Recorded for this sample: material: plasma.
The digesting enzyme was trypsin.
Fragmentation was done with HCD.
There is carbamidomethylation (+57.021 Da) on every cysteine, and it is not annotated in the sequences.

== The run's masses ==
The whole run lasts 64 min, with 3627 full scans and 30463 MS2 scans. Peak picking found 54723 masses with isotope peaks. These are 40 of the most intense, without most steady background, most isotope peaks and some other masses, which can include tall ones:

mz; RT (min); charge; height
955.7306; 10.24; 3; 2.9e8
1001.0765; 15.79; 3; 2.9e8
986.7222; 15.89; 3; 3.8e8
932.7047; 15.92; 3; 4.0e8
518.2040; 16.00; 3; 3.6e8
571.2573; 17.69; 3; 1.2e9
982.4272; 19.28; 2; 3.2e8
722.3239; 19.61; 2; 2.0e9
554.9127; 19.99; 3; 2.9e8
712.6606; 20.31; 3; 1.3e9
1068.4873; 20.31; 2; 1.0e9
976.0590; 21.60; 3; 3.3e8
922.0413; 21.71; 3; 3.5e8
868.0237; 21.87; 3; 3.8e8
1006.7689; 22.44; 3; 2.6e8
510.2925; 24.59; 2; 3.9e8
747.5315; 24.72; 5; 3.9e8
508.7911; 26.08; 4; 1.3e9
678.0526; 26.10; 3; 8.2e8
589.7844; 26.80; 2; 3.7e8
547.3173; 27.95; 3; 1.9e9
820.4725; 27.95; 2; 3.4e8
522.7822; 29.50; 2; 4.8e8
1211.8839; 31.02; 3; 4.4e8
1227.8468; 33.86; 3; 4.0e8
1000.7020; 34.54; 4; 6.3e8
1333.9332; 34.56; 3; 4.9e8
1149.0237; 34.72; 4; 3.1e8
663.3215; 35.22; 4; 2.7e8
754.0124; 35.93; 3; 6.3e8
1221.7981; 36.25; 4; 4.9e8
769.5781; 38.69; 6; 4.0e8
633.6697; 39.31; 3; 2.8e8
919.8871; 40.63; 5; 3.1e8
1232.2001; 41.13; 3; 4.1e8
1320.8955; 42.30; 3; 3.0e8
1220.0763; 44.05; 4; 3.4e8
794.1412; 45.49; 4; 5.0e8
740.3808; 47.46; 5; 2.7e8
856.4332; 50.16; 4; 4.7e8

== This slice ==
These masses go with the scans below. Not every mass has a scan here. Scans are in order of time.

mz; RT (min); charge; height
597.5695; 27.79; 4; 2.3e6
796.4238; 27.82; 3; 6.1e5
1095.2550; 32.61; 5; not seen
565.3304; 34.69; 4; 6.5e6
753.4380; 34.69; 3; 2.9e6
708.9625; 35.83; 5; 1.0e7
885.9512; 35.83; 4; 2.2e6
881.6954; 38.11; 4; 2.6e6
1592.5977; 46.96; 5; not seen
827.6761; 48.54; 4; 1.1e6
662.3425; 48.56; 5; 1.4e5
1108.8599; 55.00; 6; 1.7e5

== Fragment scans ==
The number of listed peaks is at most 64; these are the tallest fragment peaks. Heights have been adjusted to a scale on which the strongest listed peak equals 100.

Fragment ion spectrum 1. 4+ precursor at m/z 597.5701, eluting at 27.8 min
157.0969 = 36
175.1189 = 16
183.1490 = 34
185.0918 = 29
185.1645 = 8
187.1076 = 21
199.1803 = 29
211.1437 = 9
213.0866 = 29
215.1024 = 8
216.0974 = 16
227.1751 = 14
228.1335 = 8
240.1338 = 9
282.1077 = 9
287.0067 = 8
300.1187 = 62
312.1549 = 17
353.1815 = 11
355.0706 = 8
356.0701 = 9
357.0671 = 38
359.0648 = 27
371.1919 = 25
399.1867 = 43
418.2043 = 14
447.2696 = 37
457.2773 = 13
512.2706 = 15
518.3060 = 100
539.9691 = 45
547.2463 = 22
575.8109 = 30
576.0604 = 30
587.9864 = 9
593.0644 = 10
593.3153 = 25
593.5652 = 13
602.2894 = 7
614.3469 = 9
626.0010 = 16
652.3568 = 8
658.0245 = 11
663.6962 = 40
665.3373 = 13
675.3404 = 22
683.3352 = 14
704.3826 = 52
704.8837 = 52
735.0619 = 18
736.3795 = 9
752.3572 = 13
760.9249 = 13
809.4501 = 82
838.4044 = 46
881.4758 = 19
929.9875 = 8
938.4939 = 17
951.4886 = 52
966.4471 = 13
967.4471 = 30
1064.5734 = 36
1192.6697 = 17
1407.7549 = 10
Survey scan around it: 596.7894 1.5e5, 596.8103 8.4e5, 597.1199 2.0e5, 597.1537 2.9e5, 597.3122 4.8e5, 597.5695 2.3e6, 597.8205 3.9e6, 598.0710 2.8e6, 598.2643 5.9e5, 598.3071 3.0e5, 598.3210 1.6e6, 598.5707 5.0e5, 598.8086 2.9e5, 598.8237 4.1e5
Top candidate: SPDVINGSPISQKIIYKENER (almost certain, 99%)
Matched peaks:
a2: 157.0969
y1: 175.1189
internal PI-CO: 183.1490
b2: 185.0918
internal DV-CO: 187.1076
internal II-CO: 199.1803
internal PI: 211.1437
internal PD: 213.0866
internal DV: 215.1024
internal SQ: 216.0974
internal II: 227.1751
internal IN: 228.1335
b3-H2O: 282.1077
b3: 300.1187
internal PDV: 312.1549
a4: 371.1919
b4: 399.1867
y3: 418.2043
internal ISQK: 457.2773
b5: 512.2706
y13+++: 539.9691
y4: 547.2463
y20++++: 575.8109
y20++++ iso1: 576.0604
y15+++: 587.9864
p-H2O++++: 593.0644
p-NH3++++: 593.3153
p-NH3++++ iso1: 593.5652
b17+++: 614.3469
y16+++: 626.0010
y10-NH3++: 652.3568
y17+++: 663.6962
y5: 675.3404
b7: 683.3352
y11++: 704.3826
y11++ iso1: 704.8837
y19+++: 735.0619
b8-H2O: 752.3572
y12++: 760.9249
y13++: 809.4501
y6: 838.4044
y15++: 881.4758
y16-NH3++: 929.9875
y16++: 938.4939
y7: 951.4886
y8: 1064.5734
y9: 1192.6697
y11: 1407.7549

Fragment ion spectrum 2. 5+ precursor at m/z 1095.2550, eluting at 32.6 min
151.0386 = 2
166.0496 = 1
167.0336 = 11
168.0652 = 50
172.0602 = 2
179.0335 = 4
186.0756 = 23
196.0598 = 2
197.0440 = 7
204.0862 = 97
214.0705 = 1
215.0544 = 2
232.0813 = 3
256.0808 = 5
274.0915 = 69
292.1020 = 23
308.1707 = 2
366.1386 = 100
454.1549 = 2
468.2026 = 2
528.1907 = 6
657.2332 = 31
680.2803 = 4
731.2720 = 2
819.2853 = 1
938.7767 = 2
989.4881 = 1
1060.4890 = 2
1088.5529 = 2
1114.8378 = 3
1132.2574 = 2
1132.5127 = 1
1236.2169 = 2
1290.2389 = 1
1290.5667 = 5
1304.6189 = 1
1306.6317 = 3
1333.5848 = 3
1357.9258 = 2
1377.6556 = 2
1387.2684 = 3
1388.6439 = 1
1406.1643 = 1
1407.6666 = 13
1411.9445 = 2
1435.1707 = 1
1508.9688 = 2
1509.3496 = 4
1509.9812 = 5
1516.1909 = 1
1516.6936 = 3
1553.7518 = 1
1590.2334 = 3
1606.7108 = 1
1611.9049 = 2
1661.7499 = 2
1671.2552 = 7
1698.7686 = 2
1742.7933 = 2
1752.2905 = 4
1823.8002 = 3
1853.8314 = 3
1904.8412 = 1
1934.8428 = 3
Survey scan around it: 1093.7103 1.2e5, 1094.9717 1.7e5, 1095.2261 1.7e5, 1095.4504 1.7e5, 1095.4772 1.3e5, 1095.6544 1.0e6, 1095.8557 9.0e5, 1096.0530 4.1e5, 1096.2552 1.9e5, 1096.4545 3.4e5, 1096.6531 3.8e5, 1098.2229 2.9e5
Top candidate: LGHCPDPVLVNGEFSSSGPVN[Glycan:HexNAc5Hex6NeuAc3]VSDK (highly likely, 90%)
Matched peaks:
HexNAc-2H2O oxonium: 168.0652
HexNAc-H2O oxonium: 186.0756
HexNAc oxonium: 204.0862
NeuAc-H2O oxonium: 274.0915
NeuAc oxonium: 292.1020
b3: 308.1707
HexHexNAc oxonium: 366.1386
b4: 468.2026
Hex2HexNAc oxonium: 528.1907
HexHexNAcNeuAc oxonium: 657.2332
b6: 680.2803
Y1+++: 938.7767
b9: 989.4881
Y3+++: 1060.4890
b10: 1088.5529
b13: 1388.6439
Y1++: 1407.6666
Y3++: 1590.2334
Y4++: 1671.2552
Y5++: 1752.2905
b18: 1853.8314

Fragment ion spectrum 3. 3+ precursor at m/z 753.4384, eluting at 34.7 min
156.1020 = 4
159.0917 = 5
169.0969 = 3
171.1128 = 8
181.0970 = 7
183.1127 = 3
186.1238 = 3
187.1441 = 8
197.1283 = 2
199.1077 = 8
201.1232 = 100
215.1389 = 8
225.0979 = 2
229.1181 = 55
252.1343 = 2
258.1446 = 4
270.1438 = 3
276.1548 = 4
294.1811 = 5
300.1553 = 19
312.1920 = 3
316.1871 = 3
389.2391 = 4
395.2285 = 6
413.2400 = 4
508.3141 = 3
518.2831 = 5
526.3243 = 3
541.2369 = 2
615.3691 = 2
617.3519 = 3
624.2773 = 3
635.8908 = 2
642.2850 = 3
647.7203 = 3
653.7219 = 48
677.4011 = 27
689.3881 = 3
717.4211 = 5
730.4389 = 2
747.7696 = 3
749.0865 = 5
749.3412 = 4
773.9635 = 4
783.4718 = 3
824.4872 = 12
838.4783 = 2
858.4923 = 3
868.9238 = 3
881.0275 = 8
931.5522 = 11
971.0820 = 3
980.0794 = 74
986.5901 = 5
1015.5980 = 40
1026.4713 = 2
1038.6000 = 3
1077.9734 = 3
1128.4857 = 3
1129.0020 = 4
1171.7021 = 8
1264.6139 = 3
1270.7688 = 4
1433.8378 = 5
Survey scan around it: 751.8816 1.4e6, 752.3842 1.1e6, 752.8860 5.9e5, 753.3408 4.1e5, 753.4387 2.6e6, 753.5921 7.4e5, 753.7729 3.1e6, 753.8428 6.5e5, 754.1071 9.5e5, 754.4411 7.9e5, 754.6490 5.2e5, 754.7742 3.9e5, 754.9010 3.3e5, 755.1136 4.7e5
Top candidate: DIAPTLTLYVGKKQLVEIEK (almost certain, 99%)
Matched peaks:
internal AP: 169.0969
internal PT-CO: 171.1128
internal PT-H2O: 181.0970
internal GK: 186.1238
internal TL-CO: 187.1441
internal TL-H2O: 197.1283
internal PT: 199.1077
a2: 201.1232
internal TL: 215.1389
b2: 229.1181
internal APT-H2O: 252.1343
y2-H2O: 258.1446
internal APT: 270.1438
y2: 276.1548
internal PTL-H2O: 294.1811
b3: 300.1553
internal PTL: 312.1920
internal TLT: 316.1871
y3: 389.2391
internal PTLT: 413.2400
y4: 518.2831
internal PTLTL: 526.3243
y5: 617.3519
y11++: 635.8908
y17+++: 653.7219
y18+++: 677.4011
internal PTLTLY: 689.3881
y12++: 717.4211
y6: 730.4389
p-NH3+++: 747.7696
y13++: 773.9635
y14++: 824.4872
y7: 858.4923
y15++: 881.0275
y16++: 931.5522
y17-H2O++: 971.0820
y17++: 980.0794
y8: 986.5901
y18++: 1015.5980
y10: 1171.7021
y11: 1270.7688
y12: 1433.8378

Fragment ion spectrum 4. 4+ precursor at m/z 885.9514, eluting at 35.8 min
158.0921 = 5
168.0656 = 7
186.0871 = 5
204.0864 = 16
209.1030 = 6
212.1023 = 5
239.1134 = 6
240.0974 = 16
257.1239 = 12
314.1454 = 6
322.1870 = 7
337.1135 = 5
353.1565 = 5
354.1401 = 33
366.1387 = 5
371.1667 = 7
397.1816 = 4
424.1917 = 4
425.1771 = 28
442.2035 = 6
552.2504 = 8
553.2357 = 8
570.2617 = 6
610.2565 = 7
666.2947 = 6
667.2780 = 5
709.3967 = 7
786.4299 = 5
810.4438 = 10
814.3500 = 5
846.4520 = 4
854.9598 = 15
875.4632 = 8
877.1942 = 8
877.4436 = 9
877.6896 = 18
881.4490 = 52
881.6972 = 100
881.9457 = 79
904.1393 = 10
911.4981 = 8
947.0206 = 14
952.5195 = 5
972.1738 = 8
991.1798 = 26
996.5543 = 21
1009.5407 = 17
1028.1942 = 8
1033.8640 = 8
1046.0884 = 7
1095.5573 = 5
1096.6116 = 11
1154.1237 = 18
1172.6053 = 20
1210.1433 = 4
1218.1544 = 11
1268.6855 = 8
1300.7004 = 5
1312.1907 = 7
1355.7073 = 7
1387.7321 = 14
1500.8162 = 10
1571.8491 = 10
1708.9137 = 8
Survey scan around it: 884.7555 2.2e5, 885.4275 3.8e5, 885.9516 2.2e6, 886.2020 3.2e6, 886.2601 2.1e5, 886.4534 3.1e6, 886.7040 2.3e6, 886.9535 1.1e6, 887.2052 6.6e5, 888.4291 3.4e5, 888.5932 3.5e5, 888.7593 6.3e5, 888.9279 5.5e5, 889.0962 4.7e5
Top candidate: QQNAQGGFSSTQDTVVALHALSKYGAATFTRTGK (almost certain, 99%)
Matched peaks:
internal NA-CO: 158.0921
internal NA: 186.0871
internal HA: 209.1030
b2-H2O: 239.1134
b2-NH3: 240.0974
b2: 257.1239
internal QNA: 314.1454
internal ALH: 322.1870
b3-H2O: 353.1565
b3-NH3: 354.1401
b3: 371.1667
b4-H2O: 424.1917
b4-NH3: 425.1771
b4: 442.2035
b5-H2O: 552.2504
b5-NH3: 553.2357
b5: 570.2617
b6-NH3: 610.2565
b7-H2O: 666.2947
b7-NH3: 667.2780
y6: 709.3967
y15++: 786.4299
y7: 810.4438
b8-NH3: 814.3500
y16-NH3++: 846.4520
y16++: 854.9598
p-H2O++++: 881.4490
p-NH3++++: 881.6972
p-NH3++++ iso1: 881.9457
y26+++: 904.1393
y17++: 911.4981
y18++: 947.0206
y9: 952.5195
y28+++: 972.1738
y29+++: 991.1798
y19++: 996.5543
y10: 1009.5407
y30+++: 1033.8640
y20++: 1046.0884
y32+++: 1095.5573
y21++: 1096.6116
y22++: 1154.1237
y11: 1172.6053
y23++: 1218.1544
y24++: 1268.6855
y12: 1300.7004
y25++: 1312.1907
y26++: 1355.7073
y13: 1387.7321
y14: 1500.8162
y15: 1571.8491
y16: 1708.9137

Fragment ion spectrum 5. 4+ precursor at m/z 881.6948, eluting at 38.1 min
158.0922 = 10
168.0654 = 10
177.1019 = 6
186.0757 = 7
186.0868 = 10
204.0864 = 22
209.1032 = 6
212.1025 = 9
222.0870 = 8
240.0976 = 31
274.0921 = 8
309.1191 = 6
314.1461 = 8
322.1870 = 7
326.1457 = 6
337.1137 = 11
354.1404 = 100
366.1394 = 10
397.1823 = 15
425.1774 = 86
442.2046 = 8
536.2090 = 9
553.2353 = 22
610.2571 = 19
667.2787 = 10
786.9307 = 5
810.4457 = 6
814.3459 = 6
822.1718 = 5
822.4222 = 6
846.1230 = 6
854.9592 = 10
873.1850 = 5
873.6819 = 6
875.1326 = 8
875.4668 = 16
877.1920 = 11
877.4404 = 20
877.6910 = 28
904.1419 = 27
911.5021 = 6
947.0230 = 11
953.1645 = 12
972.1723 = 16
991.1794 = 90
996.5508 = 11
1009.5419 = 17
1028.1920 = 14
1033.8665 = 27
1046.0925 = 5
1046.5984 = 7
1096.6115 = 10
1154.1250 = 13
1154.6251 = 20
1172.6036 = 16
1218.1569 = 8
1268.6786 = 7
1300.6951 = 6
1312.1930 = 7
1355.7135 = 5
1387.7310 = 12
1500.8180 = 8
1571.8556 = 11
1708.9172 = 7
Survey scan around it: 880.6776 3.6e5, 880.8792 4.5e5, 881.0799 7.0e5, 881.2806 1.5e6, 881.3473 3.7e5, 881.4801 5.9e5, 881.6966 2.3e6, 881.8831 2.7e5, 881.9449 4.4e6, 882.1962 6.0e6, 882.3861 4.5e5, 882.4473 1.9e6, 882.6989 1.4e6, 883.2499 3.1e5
Relative to scan 4, this peptide measures about 17.03 Da lighter. Shared peaks include scan 4's y23++, y24++, y25++, y26++, y26+++, y28+++, y29+++ and y30+++. Moved by the same mass: scan 4's b2 to 240.0976, b3 to 354.1404, b4 to 425.1774, b5 to 553.2353.
Top candidate: [Gln->pyro-Glu]-QQNAQGGFSSTQDTVVALHALSKYGAATFTRTGK (almost certain, 99%)
Matched peaks:
internal NA-CO: 158.0922
internal NA: 186.0868
internal HA: 209.1032
a2: 212.1025
b2-H2O: 222.0870
b2: 240.0976
internal QNA: 314.1461
internal ALH: 322.1870
a3: 326.1457
b3-NH3: 337.1137
b3: 354.1404
a4: 397.1823
b4: 425.1774
internal QNAQ: 442.2046
b5-NH3: 536.2090
b5: 553.2353
b6: 610.2571
b7: 667.2787
y7: 810.4457
b8: 814.3459
y24+++: 846.1230
y16++: 854.9592
y25+++: 875.1326
y25+++ iso1: 875.4668
p-H2O++++: 877.1920
p-NH3++++: 877.4404
p-NH3++++ iso1: 877.6910
y26+++: 904.1419
y17++: 911.5021
y18++: 947.0230
y27+++: 953.1645
y28+++: 972.1723
y29+++: 991.1794
y19++: 996.5508
y10: 1009.5419
y30+++: 1033.8665
y20++: 1046.0925
y20++ iso1: 1046.5984
y21++: 1096.6115
y22++: 1154.1250
y22++ iso1: 1154.6251
y11: 1172.6036
y23++: 1218.1569
y24++: 1268.6786
y12: 1300.6951
y25++: 1312.1930
y26++: 1355.7135
y13: 1387.7310
y14: 1500.8180
y15: 1571.8556
y16: 1708.9172

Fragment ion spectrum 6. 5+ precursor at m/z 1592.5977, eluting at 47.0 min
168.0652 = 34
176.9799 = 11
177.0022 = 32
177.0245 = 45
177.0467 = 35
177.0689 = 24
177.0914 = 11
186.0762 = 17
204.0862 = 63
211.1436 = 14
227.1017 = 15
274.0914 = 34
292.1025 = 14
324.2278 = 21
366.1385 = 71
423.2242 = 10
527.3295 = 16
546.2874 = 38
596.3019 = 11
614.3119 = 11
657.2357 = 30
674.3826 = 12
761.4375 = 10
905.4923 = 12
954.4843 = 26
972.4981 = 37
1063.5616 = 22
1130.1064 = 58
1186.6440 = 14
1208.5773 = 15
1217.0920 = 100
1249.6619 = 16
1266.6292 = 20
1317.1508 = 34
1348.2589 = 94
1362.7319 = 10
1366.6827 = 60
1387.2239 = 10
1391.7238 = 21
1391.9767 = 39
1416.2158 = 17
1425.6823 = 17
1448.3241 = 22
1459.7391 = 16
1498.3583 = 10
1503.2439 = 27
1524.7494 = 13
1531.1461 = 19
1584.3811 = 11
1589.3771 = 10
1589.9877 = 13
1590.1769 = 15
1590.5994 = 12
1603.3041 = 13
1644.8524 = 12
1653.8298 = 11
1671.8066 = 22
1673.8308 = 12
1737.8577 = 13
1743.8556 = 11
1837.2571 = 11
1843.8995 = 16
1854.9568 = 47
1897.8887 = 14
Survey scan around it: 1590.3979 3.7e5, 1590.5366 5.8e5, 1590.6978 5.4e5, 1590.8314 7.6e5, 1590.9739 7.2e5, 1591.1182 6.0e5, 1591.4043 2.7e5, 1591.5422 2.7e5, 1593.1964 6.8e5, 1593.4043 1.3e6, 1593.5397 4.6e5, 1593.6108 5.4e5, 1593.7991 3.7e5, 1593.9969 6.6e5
Top candidate: no confident match

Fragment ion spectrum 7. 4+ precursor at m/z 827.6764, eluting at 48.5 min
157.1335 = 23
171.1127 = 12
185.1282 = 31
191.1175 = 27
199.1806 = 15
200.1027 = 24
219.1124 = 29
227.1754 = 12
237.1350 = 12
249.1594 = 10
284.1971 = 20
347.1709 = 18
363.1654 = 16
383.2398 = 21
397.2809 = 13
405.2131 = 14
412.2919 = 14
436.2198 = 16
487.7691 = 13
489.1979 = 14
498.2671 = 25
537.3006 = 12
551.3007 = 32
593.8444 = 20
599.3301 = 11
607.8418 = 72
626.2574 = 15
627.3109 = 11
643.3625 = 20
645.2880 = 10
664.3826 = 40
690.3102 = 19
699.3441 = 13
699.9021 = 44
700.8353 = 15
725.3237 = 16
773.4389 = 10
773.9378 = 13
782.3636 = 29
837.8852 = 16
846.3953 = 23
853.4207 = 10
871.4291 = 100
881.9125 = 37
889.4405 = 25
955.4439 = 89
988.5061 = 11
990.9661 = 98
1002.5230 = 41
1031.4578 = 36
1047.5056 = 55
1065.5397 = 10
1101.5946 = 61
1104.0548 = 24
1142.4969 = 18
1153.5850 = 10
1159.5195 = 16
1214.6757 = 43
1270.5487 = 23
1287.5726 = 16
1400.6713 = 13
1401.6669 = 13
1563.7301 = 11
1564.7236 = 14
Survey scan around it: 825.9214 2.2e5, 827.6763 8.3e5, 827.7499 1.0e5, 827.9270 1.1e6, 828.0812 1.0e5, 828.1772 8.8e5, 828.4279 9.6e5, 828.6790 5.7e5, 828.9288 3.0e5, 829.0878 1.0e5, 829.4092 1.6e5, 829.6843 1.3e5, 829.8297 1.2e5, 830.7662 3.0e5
Top candidate: LGEENFKALVLIAFAQYLQQCPFEDHVK (almost certain, 99%)
Matched peaks:
internal AL-CO: 157.1335
b2: 171.1127
internal AL: 185.1282
internal AF-CO: 191.1175
internal LI-CO: 199.1806
internal AQ: 200.1027
internal AF: 219.1124
internal LI: 227.1754
internal HV: 237.1350
internal ALV: 284.1971
internal FAQ: 347.1709
internal AQY: 363.1654
y3: 383.2398
internal ALVL: 397.2809
internal QYL: 405.2131
internal KALV: 412.2919
y7++: 436.2198
internal PFED: 489.1979
y4: 498.2671
b10++: 551.3007
b11-NH3++: 599.3301
b11++: 607.8418
internal PFEDH: 626.2574
y5: 627.3109
b12++: 664.3826
b6: 690.3102
b13++: 699.9021
y11++: 700.8353
internal PFEDHV: 725.3237
b14++: 773.4389
b14++ iso1: 773.9378
y12++: 782.3636
y13-NH3++: 837.8852
y13++: 846.3953
y7-H2O: 853.4207
y7: 871.4291
y14++: 881.9125
b8: 889.4405
y15++: 955.4439
y16++: 990.9661
b9: 1002.5230
y8: 1031.4578
y17++: 1047.5056
y27+++: 1065.5397
b10: 1101.5946
y18++: 1104.0548
y9-NH3: 1142.4969
y19++: 1153.5850
y9: 1159.5195
b11: 1214.6757
y10-NH3: 1270.5487
y10: 1287.5726
y11: 1400.6713
y11 iso1: 1401.6669
y12: 1563.7301
y12 iso1: 1564.7236

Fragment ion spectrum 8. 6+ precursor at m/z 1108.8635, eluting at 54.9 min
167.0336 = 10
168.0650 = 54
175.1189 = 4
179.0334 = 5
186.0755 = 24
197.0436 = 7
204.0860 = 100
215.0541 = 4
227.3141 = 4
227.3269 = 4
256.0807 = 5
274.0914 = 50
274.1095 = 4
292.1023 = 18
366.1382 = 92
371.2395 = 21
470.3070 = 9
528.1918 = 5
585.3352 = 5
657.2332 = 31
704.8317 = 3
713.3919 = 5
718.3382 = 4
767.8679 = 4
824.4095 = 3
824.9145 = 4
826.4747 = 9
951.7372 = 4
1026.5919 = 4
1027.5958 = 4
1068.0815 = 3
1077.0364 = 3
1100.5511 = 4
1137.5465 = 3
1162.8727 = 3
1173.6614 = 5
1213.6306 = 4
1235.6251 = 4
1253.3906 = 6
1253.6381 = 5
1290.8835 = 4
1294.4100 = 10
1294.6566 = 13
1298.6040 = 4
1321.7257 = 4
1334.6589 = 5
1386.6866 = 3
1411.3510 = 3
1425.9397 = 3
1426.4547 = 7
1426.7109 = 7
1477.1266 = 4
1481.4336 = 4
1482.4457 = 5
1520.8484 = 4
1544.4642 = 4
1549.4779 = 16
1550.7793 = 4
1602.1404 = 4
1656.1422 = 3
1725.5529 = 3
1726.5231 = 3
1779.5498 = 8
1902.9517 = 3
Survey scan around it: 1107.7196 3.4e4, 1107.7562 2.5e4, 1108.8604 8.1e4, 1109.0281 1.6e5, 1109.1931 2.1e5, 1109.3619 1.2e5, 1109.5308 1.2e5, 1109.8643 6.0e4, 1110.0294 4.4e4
Top candidate: SNHVSRTEVSSNHVLIYLDKVSN[Glycan:HexNAc4Hex5NeuAc2]QTLSLFFTVLQDVPVR at M+1 (highly likely, 90%)
Matched peaks:
HexNAc-2H2O oxonium: 168.0650
y1: 175.1189
HexNAc-H2O oxonium: 186.0755
HexNAc oxonium: 204.0860
NeuAc-H2O oxonium: 274.0914
NeuAc oxonium: 292.1023
HexHexNAc oxonium: 366.1382
y3: 371.2395
y4: 470.3070
Hex2HexNAc oxonium: 528.1918
y5: 585.3352
HexHexNAcNeuAc oxonium: 657.2332
y6: 713.3919
b13++: 718.3382
b14++: 767.8679
b15++: 824.4095
b15++ iso1: 824.9145
y7: 826.4747
y9: 1026.5919
y9 iso1: 1027.5958
y10: 1173.6614
Y3++++: 1253.3906
Y3++++ iso1: 1253.6381
b12: 1298.6040
Y0+++: 1481.4336
y13: 1520.8484

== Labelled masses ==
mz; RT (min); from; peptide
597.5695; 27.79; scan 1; SPDVINGSPISQKIIYKENER
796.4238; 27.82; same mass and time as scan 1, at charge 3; SPDVINGSPISQKIIYKENER
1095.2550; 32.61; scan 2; LGHCPDPVLVNGEFSSSGPVN[Glycan:HexNAc5Hex6NeuAc3]VSDK
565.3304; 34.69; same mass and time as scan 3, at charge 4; DIAPTLTLYVGKKQLVEIEK
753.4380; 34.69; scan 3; DIAPTLTLYVGKKQLVEIEK
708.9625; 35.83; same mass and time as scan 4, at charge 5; QQNAQGGFSSTQDTVVALHALSKYGAATFTRTGK
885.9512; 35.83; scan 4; QQNAQGGFSSTQDTVVALHALSKYGAATFTRTGK
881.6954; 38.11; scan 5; [Gln->pyro-Glu]-QQNAQGGFSSTQDTVVALHALSKYGAATFTRTGK
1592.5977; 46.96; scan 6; not assigned
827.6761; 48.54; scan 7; LGEENFKALVLIAFAQYLQQCPFEDHVK
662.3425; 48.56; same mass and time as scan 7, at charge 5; LGEENFKALVLIAFAQYLQQCPFEDHVK
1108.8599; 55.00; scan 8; SNHVSRTEVSSNHVLIYLDKVSN[Glycan:HexNAc4Hex5NeuAc2]QTLSLFFTVLQDVPVR at M+1